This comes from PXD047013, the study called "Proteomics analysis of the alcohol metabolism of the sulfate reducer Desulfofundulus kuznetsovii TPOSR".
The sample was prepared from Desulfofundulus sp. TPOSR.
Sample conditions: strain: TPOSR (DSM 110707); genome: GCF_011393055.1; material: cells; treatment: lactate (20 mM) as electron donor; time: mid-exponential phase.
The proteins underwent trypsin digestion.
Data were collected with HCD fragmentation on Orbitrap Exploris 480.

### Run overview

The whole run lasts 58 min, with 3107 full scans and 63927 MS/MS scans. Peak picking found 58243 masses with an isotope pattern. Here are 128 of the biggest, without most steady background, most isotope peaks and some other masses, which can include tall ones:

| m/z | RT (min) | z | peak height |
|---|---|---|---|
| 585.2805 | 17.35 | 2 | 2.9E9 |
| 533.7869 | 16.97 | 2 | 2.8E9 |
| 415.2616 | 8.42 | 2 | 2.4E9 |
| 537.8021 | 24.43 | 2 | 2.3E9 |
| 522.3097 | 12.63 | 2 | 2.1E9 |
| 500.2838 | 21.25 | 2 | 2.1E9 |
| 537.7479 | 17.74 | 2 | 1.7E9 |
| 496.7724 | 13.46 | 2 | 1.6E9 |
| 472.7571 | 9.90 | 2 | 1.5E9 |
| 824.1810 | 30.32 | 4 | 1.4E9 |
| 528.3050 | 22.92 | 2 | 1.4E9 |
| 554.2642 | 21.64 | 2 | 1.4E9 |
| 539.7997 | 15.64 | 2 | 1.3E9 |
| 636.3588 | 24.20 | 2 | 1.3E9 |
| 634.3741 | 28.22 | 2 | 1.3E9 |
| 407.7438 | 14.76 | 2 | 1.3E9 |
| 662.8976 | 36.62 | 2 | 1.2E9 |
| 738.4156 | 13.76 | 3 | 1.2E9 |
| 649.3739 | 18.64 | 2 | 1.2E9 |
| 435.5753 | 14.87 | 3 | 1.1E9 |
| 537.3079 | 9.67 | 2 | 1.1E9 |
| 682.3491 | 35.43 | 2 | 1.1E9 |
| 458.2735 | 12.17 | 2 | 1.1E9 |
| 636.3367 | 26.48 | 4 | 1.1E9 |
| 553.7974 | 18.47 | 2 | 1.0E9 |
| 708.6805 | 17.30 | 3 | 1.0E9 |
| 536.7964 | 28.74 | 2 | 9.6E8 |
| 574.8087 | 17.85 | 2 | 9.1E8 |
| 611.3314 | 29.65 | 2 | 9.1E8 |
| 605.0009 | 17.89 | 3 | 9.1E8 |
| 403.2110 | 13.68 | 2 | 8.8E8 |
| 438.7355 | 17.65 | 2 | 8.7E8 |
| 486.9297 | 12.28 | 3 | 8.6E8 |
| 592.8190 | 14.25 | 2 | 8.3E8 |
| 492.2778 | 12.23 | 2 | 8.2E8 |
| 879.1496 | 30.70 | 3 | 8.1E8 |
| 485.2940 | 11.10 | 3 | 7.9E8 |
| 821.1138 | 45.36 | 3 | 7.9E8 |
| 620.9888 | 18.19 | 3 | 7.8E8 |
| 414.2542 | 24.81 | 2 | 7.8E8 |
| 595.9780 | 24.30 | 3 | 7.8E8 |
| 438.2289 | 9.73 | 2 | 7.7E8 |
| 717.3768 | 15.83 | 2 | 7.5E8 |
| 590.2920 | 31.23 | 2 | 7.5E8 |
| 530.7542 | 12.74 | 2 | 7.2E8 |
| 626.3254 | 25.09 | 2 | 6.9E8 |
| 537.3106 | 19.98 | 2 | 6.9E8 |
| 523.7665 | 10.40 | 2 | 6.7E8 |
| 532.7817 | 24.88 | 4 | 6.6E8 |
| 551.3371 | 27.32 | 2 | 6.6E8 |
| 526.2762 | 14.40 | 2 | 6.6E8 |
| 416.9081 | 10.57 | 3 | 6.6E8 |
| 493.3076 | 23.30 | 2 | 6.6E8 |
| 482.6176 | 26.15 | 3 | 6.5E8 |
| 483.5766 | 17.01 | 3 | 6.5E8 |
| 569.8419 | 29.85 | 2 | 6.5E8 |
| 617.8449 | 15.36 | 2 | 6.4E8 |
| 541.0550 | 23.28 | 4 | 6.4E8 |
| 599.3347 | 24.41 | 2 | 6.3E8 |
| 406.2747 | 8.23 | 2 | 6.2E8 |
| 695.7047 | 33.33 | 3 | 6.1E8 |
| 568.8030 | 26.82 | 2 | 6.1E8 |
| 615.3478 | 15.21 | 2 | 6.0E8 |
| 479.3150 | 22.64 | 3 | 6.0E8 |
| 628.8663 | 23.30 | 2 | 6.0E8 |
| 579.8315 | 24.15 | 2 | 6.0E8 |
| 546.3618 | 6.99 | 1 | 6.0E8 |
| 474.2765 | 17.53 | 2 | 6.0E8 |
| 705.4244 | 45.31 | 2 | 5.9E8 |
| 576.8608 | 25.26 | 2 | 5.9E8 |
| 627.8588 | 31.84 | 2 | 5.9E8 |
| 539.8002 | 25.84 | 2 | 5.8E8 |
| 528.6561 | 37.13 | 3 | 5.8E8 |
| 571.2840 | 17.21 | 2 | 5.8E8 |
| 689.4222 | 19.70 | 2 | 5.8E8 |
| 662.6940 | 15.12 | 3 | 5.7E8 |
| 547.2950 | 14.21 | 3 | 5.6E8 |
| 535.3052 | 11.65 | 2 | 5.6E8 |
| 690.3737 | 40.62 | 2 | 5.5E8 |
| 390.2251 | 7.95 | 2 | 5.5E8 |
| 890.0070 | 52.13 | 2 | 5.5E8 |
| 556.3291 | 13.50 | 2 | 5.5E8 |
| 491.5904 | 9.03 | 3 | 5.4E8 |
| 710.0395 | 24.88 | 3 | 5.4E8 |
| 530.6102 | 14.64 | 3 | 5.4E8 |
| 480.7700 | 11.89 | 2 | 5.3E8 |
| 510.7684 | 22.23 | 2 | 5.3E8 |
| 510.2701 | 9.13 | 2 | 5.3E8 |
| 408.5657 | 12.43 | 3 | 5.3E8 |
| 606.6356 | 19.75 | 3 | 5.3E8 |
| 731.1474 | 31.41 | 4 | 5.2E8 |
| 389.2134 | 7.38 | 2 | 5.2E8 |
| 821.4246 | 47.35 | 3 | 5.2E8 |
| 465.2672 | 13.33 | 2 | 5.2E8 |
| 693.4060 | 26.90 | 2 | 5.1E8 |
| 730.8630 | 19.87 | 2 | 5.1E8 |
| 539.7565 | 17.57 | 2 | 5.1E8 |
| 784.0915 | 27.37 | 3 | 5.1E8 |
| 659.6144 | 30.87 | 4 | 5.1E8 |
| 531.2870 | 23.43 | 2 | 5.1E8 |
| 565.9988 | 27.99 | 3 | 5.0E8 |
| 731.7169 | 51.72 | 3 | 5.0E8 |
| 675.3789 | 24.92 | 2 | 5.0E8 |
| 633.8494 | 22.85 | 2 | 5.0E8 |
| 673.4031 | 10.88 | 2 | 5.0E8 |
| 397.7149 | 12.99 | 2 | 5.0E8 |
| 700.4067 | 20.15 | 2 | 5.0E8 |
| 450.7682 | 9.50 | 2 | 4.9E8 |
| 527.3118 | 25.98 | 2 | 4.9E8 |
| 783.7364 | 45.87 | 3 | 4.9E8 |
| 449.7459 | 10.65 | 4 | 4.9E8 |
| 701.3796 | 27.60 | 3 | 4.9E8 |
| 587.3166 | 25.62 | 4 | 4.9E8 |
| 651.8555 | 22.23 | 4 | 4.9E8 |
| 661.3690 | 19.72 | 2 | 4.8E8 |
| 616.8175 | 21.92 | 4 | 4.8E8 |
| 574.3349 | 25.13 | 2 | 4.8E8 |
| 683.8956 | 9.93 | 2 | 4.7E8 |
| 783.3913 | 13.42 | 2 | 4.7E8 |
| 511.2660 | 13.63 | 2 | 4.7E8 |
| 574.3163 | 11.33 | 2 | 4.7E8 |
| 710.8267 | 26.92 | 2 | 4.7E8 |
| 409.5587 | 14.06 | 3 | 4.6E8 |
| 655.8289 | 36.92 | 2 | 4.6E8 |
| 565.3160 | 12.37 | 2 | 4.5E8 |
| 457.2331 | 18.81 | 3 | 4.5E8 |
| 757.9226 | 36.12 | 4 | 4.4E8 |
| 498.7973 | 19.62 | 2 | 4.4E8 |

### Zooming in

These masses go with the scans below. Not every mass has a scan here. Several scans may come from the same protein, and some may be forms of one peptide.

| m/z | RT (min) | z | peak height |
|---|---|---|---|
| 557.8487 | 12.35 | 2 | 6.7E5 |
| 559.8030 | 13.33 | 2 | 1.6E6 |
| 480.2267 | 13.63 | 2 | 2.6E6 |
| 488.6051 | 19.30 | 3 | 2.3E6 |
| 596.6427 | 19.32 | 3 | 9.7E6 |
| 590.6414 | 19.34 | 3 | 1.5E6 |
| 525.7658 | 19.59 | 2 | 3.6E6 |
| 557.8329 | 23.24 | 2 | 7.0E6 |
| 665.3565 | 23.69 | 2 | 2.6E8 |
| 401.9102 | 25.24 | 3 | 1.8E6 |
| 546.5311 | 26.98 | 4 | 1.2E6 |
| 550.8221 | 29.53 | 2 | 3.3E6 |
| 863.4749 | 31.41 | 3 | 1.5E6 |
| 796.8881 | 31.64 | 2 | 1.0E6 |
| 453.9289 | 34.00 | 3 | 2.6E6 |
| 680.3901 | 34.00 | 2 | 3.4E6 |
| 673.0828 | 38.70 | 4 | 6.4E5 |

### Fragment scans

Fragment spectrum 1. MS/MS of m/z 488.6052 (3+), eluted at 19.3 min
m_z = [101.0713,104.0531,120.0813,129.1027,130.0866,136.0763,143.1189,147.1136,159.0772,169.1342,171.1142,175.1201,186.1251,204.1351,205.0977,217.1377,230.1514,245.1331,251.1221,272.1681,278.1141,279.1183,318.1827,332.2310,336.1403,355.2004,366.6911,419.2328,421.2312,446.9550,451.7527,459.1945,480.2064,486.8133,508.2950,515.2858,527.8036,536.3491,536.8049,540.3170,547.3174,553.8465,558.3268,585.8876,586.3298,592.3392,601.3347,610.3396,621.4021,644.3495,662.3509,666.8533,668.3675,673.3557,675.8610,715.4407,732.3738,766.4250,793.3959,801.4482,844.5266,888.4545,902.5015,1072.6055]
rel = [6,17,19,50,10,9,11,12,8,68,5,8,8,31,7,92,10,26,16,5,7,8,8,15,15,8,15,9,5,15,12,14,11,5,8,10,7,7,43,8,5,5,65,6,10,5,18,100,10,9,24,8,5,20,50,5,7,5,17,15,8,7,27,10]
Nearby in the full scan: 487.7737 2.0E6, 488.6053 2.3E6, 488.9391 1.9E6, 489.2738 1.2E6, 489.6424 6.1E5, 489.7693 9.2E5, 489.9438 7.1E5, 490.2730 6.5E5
Top hit: IMFGLTKDPEKGK, probability 0.99
Labelled peaks:
mz,ion
104.0531,imm M
120.0813,imm F
129.1027,y1-H2O
130.0866,y1-NH3
143.1189,GL-CO internal
147.1136,y1
171.1142,GL internal
186.1251,y2-H2O
204.1351,y2
205.0977,FG internal
217.1377,a2
230.1514,TK internal
245.1331,b2
251.1221,MF-CO internal
279.1183,MF internal
318.1827,FGL internal
332.2310,y3
336.1403,MFG internal
355.2004,PEK internal
419.2328,FGLT internal
451.7527,y8^2+
508.2950,y9^2+
527.8036,y10-H2O^2+
536.8049,y10^2+
540.3170,y5-H2O
558.3268,y5
601.3347,y11-H2O^2+
610.3396,y11^2+
666.8533,y12-H2O^2+
673.3557,y6
675.8610,y12^2+
801.4482,y7
902.5015,y8
1072.6055,y10

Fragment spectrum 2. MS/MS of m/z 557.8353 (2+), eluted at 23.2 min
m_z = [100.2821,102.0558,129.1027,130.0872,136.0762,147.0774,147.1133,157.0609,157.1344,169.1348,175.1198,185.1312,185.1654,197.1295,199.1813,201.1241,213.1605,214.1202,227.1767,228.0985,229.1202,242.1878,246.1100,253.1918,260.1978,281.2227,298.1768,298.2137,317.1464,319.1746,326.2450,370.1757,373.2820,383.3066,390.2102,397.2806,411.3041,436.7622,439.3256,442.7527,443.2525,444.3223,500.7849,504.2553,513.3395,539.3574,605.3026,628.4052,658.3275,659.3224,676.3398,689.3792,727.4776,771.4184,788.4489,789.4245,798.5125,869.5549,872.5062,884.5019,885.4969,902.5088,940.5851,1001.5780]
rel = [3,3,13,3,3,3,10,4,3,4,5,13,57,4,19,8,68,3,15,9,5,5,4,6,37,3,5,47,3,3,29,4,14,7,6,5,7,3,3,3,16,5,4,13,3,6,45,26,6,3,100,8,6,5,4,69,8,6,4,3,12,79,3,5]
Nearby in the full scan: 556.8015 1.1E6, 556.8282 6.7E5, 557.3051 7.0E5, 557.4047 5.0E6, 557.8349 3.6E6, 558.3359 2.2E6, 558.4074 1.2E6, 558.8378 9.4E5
Top hit: LVLLATNASGR, probability 0.99
Labelled peaks:
mz,ion
157.1344,LA-CO internal
175.1198,y1
185.1312,LA internal
185.1654,a2
199.1813,LL-CO internal
213.1605,b2
227.1767,LL internal
298.2137,LLA internal
319.1746,y3
326.2450,b3
390.2102,y4
397.2806,VLLA internal
439.3256,b4
442.7527,y9-H2O^2+
504.2553,y5
605.3026,y6
658.3275,y7-H2O
676.3398,y7
771.4184,y8-H2O
789.4245,y8
884.5019,y9-H2O
902.5088,y9
1001.5780,y10

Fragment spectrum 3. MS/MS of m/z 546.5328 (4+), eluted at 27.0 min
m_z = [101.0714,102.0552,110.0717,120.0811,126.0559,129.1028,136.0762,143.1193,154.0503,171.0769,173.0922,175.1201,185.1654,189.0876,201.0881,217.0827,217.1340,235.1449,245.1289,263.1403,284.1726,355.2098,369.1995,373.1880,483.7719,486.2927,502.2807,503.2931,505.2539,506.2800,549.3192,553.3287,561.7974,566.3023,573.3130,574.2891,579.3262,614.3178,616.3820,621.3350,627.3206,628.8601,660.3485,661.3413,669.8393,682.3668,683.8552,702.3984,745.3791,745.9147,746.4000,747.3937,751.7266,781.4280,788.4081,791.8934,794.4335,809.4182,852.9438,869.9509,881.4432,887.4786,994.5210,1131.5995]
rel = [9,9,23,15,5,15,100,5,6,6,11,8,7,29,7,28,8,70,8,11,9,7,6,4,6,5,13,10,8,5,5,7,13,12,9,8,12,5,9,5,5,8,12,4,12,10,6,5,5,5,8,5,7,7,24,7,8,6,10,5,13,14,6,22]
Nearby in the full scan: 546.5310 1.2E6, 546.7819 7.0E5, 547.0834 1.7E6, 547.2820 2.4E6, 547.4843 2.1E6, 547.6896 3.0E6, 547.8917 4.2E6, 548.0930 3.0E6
Top hit: AEAEKISATDDASLVEALGHR, probability 0.90
Labelled peaks:
mz,ion
102.0552,imm E
110.0717,imm H
173.0922,a2
175.1201,y1
201.0881,b2
369.1995,y3
553.3287,y5
682.3668,y6
781.4280,y7

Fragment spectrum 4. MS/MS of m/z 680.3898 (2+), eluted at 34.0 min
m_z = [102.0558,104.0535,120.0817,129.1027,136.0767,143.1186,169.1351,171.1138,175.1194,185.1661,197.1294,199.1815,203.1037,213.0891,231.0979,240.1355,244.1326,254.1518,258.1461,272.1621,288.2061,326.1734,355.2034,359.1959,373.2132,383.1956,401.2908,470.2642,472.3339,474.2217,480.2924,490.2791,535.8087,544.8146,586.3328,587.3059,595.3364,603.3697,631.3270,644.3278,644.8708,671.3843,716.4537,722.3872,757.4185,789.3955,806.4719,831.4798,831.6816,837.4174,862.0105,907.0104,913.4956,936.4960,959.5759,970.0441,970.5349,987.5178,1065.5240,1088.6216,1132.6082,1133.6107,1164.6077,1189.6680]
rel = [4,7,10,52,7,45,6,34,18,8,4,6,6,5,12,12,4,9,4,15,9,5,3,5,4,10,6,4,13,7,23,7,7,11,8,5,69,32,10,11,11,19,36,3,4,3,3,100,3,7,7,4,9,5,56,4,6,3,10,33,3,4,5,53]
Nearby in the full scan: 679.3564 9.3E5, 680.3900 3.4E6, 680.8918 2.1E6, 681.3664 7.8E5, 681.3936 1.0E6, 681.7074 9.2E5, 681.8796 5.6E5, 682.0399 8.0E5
Top hit: AVTEKDIMAILR, probability 0.99
Labelled peaks:
mz,ion
102.0558,imm E
104.0535,imm M
143.1186,a2
171.1138,b2
175.1194,y1
203.1037,TE-CO internal
213.0891,TE-H2O internal
231.0979,TE internal
240.1355,EK-H2O internal
244.1326,KD internal
254.1518,b3-H2O
258.1461,EK internal
272.1621,b3
288.2061,y2
359.1959,TEK internal
383.1956,b4-H2O
401.2908,y3
474.2217,TEKD internal
480.2924,y8^2+
535.8087,y9-H2O^2+
544.8146,y9^2+
595.3364,y10^2+
603.3697,y5
644.3278,b6
644.8708,y11^2+
671.3843,p-H2O^2+
716.4537,y6
757.4185,b7
831.4798,y7
959.5759,y8
1088.6216,y9
1189.6680,y10

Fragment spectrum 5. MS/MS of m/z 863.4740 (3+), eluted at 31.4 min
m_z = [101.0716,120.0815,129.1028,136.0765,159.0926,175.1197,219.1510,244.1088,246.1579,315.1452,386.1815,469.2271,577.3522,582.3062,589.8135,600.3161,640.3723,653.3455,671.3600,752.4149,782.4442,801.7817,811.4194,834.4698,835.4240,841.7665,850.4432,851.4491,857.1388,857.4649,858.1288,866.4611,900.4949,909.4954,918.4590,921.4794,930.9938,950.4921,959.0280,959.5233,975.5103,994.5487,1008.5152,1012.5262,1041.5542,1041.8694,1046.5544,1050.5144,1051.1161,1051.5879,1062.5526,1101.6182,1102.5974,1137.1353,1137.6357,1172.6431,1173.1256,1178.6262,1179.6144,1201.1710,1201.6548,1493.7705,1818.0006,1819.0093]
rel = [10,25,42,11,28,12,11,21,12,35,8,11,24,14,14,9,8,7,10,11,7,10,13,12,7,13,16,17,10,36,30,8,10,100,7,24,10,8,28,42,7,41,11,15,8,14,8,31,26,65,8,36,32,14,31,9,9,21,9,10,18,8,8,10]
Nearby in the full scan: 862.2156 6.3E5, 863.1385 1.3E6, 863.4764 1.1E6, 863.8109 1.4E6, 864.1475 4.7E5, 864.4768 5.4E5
Top hit: WGAATLAVPVKDTVKEAGTDGFVVR as its M+1 isotope, probability 0.99
Labelled peaks:
mz,ion
120.0815,imm F
159.0926,imm W
175.1197,y1
244.1088,b2
315.1452,b3
386.1815,b4
469.2271,b5-H2O
577.3522,y5
582.3062,b6-H2O
589.8135,y11^2+
600.3161,b6
640.3723,PVKDTV internal
653.3455,b7-H2O
671.3600,b7
752.4149,b8-H2O
811.4194,y15^2+
850.4432,y8
851.4491,y8 iso1
857.1388,p-H2O^3+
857.4649,p-NH3^3+
900.4949,y17-H2O^2+
909.4954,y17^2+
921.4794,y9
959.0280,y18^2+
959.5233,y18^2+ iso1
994.5487,y19^2+
1050.5144,y10
1101.6182,y21^2+
1137.1353,y22^2+
1137.6357,y22^2+ iso1
1172.6431,y23^2+
1178.6262,y11
1201.1710,y24^2+
1493.7705,y14
1818.0006,y17
1819.0093,y17 iso1

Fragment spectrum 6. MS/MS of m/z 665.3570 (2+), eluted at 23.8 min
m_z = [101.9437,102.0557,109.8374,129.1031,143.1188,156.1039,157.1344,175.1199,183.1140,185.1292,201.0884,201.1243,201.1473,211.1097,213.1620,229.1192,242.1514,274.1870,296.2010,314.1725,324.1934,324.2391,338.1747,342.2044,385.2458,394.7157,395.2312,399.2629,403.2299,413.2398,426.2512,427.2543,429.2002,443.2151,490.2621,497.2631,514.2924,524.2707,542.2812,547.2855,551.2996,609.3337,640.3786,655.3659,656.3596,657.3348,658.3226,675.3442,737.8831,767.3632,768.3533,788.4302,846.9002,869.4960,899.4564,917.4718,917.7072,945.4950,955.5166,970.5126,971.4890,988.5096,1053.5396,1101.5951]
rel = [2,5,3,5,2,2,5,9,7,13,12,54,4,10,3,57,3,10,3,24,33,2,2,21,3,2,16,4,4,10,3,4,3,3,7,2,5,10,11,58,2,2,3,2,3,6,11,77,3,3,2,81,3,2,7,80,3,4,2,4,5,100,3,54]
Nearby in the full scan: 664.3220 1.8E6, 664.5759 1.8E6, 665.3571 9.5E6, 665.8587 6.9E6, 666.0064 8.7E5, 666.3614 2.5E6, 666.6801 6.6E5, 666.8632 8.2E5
Top hit: EVLAEIQGSEVR, probability 0.99
Labelled peaks:
mz,ion
102.0557,a1
157.1344,LA-CO internal
175.1199,y1
185.1292,LA internal
201.0884,AE internal
201.1243,a2
211.1097,b2-H2O
213.1620,VL internal
229.1192,b2
242.1514,IQ internal
274.1870,y2
314.1725,LAE internal
324.1934,b3-H2O
338.1747,y6^2+
342.2044,b3
385.2458,a4
394.7157,y7^2+
395.2312,b4-H2O
403.2299,y3
413.2398,b4
427.2543,LAEI internal
490.2621,y4
514.2924,a5
524.2707,b5-H2O
542.2812,b5
547.2855,y5
551.2996,y10^2+
655.3659,b6
656.3596,p-H2O^2+
657.3348,y6-H2O
658.3226,y6-NH3
675.3442,y6
788.4302,y7
899.4564,y8-H2O
917.4718,y8
970.5126,y9-H2O
971.4890,y9-NH3
988.5096,y9
1101.5951,y10

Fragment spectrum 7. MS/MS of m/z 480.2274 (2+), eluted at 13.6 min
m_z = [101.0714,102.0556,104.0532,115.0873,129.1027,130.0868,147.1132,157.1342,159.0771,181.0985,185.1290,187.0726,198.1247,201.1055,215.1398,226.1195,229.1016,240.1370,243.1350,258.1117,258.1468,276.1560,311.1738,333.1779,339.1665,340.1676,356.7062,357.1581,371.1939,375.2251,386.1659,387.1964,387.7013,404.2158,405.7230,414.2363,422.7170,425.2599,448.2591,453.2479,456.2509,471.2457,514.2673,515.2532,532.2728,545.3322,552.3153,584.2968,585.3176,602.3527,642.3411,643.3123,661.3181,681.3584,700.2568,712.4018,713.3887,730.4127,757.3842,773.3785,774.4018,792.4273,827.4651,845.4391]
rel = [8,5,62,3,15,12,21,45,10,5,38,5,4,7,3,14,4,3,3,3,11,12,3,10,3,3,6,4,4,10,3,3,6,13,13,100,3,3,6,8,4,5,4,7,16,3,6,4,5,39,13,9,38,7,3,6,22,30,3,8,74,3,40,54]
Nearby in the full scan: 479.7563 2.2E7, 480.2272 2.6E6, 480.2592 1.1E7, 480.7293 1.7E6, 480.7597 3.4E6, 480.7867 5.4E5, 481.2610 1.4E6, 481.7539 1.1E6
Top hit: DAMGHGMLK, probability 0.99
Labelled peaks:
mz,ion
104.0532,imm M
129.1027,y1-H2O
130.0868,y1-NH3
147.1132,y1
159.0771,a2
187.0726,b2
387.1964,y7^2+
422.7170,y8^2+
448.2591,y4
585.3176,y5
642.3411,y6
700.2568,b7
773.3785,y7
Another precursor seems to contribute: MPQGGIVEK, 2+, precursor 479.76. Ions: b2 229.1016, y2 276.1560, b3 357.1581, y3 375.2251, y5 545.3322, y6 602.3527, y7 730.4127, y8 827.4651

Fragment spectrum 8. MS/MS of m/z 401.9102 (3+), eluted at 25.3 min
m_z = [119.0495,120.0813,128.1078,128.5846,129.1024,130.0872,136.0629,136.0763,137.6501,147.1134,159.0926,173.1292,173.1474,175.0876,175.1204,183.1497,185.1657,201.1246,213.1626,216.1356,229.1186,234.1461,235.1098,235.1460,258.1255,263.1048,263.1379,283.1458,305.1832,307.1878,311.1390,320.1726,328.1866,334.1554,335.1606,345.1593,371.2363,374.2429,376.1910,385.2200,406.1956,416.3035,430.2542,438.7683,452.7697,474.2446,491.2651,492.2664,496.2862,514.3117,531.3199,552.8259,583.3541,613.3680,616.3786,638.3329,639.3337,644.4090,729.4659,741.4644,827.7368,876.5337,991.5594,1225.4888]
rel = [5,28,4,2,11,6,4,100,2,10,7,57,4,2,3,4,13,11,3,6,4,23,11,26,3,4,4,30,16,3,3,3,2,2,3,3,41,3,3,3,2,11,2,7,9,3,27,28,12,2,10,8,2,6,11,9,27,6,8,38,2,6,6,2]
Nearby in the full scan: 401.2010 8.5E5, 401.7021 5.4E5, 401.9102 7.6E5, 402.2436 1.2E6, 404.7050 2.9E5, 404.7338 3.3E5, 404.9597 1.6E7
Top hit: VIDFLNKNLK, probability 0.99
Labelled peaks:
mz,ion
120.0813,imm F
129.1024,y1-H2O
130.0872,y1-NH3
147.1134,y1
185.1657,a2
213.1626,b2
328.1866,b3
374.2429,y3
430.2542,y7-NH3^2+
438.7683,y7^2+
496.2862,y8^2+
552.8259,y9^2+
616.3786,y5
729.4659,y6
876.5337,y7
991.5594,y8

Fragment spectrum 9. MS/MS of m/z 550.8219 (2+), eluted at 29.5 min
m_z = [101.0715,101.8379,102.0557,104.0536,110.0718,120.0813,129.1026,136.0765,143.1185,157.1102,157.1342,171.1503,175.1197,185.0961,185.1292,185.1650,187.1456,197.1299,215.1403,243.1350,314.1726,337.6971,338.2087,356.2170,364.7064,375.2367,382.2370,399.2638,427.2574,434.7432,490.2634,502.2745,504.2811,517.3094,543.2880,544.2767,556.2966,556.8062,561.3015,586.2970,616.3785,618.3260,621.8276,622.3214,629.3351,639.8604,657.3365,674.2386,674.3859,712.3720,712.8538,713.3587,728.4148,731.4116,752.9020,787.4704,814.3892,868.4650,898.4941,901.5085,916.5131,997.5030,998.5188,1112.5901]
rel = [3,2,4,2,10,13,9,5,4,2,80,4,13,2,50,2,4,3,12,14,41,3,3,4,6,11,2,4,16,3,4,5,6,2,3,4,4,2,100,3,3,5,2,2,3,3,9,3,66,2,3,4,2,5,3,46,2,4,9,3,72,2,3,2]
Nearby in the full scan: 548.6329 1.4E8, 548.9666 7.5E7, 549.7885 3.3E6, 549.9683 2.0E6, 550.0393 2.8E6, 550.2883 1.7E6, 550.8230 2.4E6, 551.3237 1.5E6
Top hit: AIELIGESLR, probability 0.99
Labelled peaks:
mz,ion
102.0557,imm E
157.1102,y1-H2O
157.1342,a2
175.1197,y1
185.1292,b2
215.1403,IE-CO internal
243.1350,IE internal
314.1726,b3
337.6971,y6^2+
338.2087,IEL-H2O internal
356.2170,IEL internal
375.2367,y3
399.2638,a4
427.2574,b4
504.2811,y4
543.2880,y5-H2O
544.2767,y5-NH3
561.3015,y5
674.3859,y6
787.4704,y7
916.5131,y8

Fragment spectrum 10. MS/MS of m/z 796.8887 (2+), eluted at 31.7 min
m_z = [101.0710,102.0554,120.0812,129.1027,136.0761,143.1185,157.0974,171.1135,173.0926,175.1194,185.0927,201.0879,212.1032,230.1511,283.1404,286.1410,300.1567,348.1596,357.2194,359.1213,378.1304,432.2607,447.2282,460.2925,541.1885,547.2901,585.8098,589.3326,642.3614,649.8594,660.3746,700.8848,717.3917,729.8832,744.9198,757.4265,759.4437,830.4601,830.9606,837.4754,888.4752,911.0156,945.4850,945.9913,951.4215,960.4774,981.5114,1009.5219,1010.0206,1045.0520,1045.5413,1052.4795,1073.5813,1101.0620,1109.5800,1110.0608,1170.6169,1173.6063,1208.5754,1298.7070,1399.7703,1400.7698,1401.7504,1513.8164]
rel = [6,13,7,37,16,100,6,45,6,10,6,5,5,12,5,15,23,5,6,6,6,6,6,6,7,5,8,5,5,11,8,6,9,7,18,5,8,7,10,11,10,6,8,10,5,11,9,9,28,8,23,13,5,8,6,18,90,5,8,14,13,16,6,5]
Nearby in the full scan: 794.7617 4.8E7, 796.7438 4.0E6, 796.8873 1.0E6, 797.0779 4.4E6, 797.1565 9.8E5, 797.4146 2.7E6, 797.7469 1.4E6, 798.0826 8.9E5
Top hit: LGDVGVTGDMIEGMAK, probability 0.90
Labelled peaks:
mz,ion
102.0554,imm E
129.1027,y1-H2O
143.1185,a2
171.1135,b2
286.1410,b3
300.1567,IEG internal
1052.4795,y10
1208.5754,y12

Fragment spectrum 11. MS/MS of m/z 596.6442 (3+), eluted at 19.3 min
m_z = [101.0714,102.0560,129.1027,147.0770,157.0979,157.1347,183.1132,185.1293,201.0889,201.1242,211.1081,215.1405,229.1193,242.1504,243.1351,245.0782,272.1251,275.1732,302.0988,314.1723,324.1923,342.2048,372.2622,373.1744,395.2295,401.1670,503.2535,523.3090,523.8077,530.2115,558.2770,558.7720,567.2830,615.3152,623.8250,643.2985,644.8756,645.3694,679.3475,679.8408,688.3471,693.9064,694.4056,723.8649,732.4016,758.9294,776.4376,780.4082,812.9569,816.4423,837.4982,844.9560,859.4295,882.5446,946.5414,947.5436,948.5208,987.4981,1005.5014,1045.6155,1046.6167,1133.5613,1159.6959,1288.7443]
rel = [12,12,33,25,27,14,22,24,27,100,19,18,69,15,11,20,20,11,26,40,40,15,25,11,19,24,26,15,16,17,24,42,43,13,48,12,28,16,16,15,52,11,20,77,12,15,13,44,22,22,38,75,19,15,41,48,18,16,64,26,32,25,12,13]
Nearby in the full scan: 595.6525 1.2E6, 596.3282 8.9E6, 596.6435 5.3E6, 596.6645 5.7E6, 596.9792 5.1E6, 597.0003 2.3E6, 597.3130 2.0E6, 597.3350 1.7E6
Against scan 6, this peptide measures about 458.21 Da heavier. Shared peaks include scan 6's b2 and b3. Shifted by that mass, divided by the ion's charge: scan 6's y2 to 732.4016 (y6 here), y5 to 1005.5014 (y9 here), y6 to 1133.5613 (y10 here), y6^2+ to 567.2830 (y10^2+ here), y7^2+ to 623.8250 (y11^2+ here).
Top hit: EVLAEIQGSEVRSDKQ, probability 0.99
Labelled peaks:
mz,ion
101.0714,imm Q
102.0560,a1
147.0770,y1
157.1347,LA-CO internal
185.1293,LA internal
201.0889,AE internal
201.1242,a2
211.1081,b2-H2O
215.1405,EI-CO internal
229.1193,b2
242.1504,IQ internal
243.1351,EI internal
275.1732,y2
314.1723,LAE internal
324.1923,b3-H2O
342.2048,b3
373.1744,y3-NH3
395.2295,b4-H2O
503.2535,y9^2+
558.2770,y10-H2O^2+
558.7720,y10-NH3^2+
567.2830,y10^2+
623.8250,y11^2+
679.3475,y12-H2O^2+
688.3471,y12^2+
723.8649,y13^2+
732.4016,y6
780.4082,y14^2+
987.4981,y9-H2O
1005.5014,y9
1133.5613,y10

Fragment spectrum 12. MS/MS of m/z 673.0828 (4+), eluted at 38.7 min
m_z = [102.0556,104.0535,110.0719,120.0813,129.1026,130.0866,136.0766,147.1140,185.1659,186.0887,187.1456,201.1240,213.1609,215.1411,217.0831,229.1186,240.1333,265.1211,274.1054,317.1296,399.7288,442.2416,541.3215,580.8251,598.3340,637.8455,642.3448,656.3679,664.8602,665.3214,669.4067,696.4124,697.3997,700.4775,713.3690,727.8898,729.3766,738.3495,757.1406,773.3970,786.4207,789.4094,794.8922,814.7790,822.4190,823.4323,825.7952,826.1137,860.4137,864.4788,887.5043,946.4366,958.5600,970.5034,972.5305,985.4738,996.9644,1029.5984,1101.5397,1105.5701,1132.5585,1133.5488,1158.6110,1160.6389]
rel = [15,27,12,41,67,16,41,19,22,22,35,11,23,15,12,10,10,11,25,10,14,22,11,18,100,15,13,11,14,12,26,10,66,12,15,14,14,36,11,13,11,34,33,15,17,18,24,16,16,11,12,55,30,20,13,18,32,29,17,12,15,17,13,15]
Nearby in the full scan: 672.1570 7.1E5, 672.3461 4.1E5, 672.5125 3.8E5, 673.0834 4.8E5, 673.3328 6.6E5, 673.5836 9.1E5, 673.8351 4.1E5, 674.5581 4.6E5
Top hit: RLGDVGVTGDMIEGMAKDAMGHGMLK, probability 0.90
Labelled peaks:
mz,ion
102.0556,imm E
104.0535,imm M
110.0719,imm H
129.1026,y1-H2O
130.0866,y1-NH3
147.1140,y1
274.1054,TGD internal
399.7288,b8^2+
442.2416,b4
598.3340,b6
642.3448,y6
669.4067,a7
697.3997,b7
738.3495,y14^2+
794.8922,y15^2+
860.4137,y16^2+
946.4366,y18^2+
970.5034,b10
996.9644,y19^2+
1101.5397,b11

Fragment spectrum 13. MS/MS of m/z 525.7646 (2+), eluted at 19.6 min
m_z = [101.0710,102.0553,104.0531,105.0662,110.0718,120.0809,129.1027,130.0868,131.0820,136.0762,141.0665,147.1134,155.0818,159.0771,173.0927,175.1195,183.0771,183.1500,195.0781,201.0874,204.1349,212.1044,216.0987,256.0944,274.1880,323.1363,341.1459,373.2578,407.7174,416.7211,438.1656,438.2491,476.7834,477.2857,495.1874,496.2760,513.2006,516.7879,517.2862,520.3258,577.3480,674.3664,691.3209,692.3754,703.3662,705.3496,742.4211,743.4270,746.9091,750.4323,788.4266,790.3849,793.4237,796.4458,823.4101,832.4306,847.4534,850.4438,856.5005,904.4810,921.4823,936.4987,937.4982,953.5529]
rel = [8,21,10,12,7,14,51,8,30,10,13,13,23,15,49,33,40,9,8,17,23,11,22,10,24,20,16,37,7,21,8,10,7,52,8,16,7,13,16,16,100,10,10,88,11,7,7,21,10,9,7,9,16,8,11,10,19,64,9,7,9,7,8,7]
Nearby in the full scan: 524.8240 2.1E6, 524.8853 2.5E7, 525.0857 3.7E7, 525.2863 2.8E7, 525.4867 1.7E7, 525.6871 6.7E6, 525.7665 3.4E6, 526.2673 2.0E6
Top hit: EAGTDGFVVR, probability 0.99
Labelled peaks:
mz,ion
102.0553,a1
120.0809,imm F
131.0820,GT-CO internal
141.0665,GT-H2O internal
159.0771,GT internal
173.0927,a2
175.1195,y1
183.0771,b2-H2O
201.0874,b2
274.1880,y2
341.1459,b4-H2O
373.2578,y3
416.7211,y8-H2O^2+
513.2006,b6-H2O
520.3258,y4
577.3480,y5
674.3664,y6-H2O
692.3754,y6
793.4237,y7
832.4306,y8-H2O
850.4438,y8
921.4823,y9

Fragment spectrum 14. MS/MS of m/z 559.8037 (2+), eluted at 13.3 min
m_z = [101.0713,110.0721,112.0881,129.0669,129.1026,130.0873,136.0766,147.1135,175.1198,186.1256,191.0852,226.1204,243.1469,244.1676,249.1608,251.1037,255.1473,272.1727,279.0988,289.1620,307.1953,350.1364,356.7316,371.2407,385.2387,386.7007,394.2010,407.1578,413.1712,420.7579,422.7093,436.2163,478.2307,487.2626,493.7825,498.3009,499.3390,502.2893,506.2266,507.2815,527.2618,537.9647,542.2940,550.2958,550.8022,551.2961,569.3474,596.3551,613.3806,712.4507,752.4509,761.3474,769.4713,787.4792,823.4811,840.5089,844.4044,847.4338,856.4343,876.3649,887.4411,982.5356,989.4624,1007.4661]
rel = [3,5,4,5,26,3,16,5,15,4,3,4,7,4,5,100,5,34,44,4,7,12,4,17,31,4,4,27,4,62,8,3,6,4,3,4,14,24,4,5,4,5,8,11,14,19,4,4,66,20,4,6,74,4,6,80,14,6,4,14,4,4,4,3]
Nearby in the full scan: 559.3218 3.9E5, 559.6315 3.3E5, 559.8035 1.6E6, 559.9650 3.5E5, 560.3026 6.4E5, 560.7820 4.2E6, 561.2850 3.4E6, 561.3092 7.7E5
Top hit: DYAGVNKVPR, probability 0.99
Labelled peaks:
mz,ion
101.0713,AG-CO internal
112.0881,imm R-NH3
129.0669,AG internal
136.0766,imm Y
175.1198,y1
243.1469,NK internal
251.1037,a2
255.1473,y2-NH3
272.1727,y2
279.0988,b2
307.1953,y5^2+
350.1364,b3
356.7316,y6^2+
371.2407,y3
385.2387,y7^2+
407.1578,b4
420.7579,y8^2+
478.2307,a5
499.3390,y4
502.2893,y9^2+
506.2266,b5
550.8022,p-H2O^2+
551.2961,p-NH3^2+
596.3551,y5-NH3
613.3806,y5
712.4507,y6
752.4509,y7-NH3
769.4713,y7
823.4811,y8-NH3
840.5089,y8
847.4338,b8

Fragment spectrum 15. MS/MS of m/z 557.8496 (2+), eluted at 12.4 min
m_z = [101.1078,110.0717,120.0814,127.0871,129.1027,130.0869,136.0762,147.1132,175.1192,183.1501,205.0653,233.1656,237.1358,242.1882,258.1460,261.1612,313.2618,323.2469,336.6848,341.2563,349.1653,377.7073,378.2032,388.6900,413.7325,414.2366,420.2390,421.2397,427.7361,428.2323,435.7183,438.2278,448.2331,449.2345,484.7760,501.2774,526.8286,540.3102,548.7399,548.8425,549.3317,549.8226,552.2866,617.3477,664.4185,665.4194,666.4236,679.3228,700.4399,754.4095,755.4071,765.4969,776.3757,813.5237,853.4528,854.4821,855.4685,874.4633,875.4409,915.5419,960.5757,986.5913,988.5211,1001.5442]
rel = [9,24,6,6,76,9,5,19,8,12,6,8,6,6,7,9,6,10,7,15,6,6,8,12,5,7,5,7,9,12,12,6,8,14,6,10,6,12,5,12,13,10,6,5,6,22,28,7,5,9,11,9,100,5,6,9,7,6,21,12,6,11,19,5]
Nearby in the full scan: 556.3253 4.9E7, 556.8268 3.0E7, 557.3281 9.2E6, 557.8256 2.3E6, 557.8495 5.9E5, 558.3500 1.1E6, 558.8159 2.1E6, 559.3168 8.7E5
Top hit: KAGILEKVEK, probability 0.90
Labelled peaks:
mz,ion
101.1078,a1
129.1027,y1-H2O
130.0869,y1-NH3
147.1132,y1
233.1656,b5-H2O^2+
258.1460,y2-H2O
548.8425,p-H2O^2+
549.3317,p-NH3^2+
915.5419,y8
986.5913,y9

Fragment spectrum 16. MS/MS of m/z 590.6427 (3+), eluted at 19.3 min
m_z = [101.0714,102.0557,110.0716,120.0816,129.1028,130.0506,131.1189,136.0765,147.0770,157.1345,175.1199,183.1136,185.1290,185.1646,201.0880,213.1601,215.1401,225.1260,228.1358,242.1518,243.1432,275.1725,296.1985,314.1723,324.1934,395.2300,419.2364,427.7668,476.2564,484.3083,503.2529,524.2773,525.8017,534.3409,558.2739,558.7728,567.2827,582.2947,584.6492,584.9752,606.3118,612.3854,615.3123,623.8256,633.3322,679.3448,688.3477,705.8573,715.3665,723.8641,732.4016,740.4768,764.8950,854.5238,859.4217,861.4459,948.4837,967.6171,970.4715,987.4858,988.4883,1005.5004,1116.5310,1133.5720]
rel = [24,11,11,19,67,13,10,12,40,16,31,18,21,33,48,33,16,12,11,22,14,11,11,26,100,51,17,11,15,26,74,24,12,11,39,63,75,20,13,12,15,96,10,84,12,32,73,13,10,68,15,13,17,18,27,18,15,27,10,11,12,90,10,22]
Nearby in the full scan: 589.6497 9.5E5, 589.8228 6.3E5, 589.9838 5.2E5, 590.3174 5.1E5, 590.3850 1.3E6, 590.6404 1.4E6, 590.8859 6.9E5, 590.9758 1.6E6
Compared with scan 11, the neutral mass is about 18.00 Da lighter. The peaks in common include scan 11's y2, y6, y9, y9^2+, y10^2+, y11^2+, y12^2+ and y13^2+. Shifted by that mass: that scan's b3 to 324.1934.
Top hit: [-18.0106]-EVLAEIQGSEVRSDKQ, probability 0.75
Labelled peaks:
mz,ion
101.0714,imm Q
102.0557,imm E
130.0506,y1-NH3
147.0770,y1
157.1345,LA-CO internal
183.1136,a2
185.1290,LA internal
185.1646,VL-CO internal
201.0880,AE internal
213.1601,VL internal
242.1518,IQ internal
275.1725,y2
296.1985,a3
314.1723,LAE internal
324.1934,b3
395.2300,b4
503.2529,y9^2+
524.2773,b5
558.2739,y10-H2O^2+
558.7728,y10-NH3^2+
567.2827,y10^2+
623.8256,y11^2+
633.3322,y5
679.3448,y12-H2O^2+
688.3477,y12^2+
723.8641,y13^2+
732.4016,y6
861.4459,y7
948.4837,y8
987.4858,y9-H2O
988.4883,y9-H2O iso1
1005.5004,y9
1116.5310,y10-NH3

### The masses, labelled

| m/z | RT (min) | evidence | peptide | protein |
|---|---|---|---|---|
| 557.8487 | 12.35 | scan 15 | KAGILEKVEK | Alcohol dehydrogenase (A0A1M6F877) |
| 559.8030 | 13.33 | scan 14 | DYAGVNKVPR | Alcohol dehydrogenase (A0A1M6F877) |
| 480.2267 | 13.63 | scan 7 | DAMGHGMLK | Alcohol dehydrogenase (A0A1M6F877) |
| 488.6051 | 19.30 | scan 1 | IMFGLTKDPEKGK | DUF4264 domain-containing protein (A0A1M6DG56) |
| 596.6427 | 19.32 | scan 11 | EVLAEIQGSEVRSDKQ | 4Fe-4S dicluster domain-containing protein (A0A1M6DMA9) |
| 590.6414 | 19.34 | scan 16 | [-18.0106]-EVLAEIQGSEVRSDKQ (uncertain) | 4Fe-4S dicluster domain-containing protein (A0A1M6DMA9), if the peptide is right |
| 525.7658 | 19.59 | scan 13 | EAGTDGFVVR | ispDF |
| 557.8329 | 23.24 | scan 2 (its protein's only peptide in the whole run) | LVLLATNASGR | Ribosomal protein L7Ae (A0A1M6B4R3) (rests on one peptide) |
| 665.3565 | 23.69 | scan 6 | EVLAEIQGSEVR | 4Fe-4S dicluster domain-containing protein (A0A1M6DMA9) |
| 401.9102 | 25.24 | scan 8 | VIDFLNKNLK | DUF4264 domain-containing protein (A0A1M6DG56) |
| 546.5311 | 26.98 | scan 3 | AEAEKISATDDASLVEALGHR | ispDF |
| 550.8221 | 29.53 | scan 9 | AIELIGESLR | Alcohol dehydrogenase (A0A1M6F877) |
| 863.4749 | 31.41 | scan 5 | WGAATLAVPVKDTVKEAGTDGFVVR as its M+1 isotope | ispDF |
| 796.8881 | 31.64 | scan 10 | LGDVGVTGDMIEGMAK | Alcohol dehydrogenase (A0A1M6F877) |
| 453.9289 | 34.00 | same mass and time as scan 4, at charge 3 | AVTEKDIMAILR | Alcohol dehydrogenase (A0A1M6F877) |
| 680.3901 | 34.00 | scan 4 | AVTEKDIMAILR | Alcohol dehydrogenase (A0A1M6F877) |
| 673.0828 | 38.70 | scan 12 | RLGDVGVTGDMIEGMAKDAMGHGMLK | Alcohol dehydrogenase (A0A1M6F877) |

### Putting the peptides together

- Scans 1 and 8: 2 peptides of DUF4264 domain-containing protein (SAMN02745219_00904, A0A1M6DG56, Desulfofundulus thermosubterraneus). These scans cover residues 25-34 and 38-50 of its 58 residues.
- Scans 3, 5 and 13: 3 peptides of Bifunctional enzyme IspD/IspF (ispDF, A0A1M6G339, Desulfofundulus thermosubterraneus). These scans cover residues 128-152 and 180-200 of its 395 residues.
- Scans 4, 7, 9, 10, 12, 14 and 15: 7 peptides of Alcohol dehydrogenase (SAMN02745219_01399, A0A1M6F877, Desulfofundulus thermosubterraneus). These scans cover residues 44-53, 119-128, 220-229, 340-365 and 370-381 of its 384 residues.
- Scans 6 and 11: 2 peptides of 4Fe-4S dicluster domain-containing protein (SAMN02745219_00970, A0A1M6DMA9, Desulfofundulus thermosubterraneus). These scans cover residues 326-341 of its 341 residues. Scan 16 may belong here too.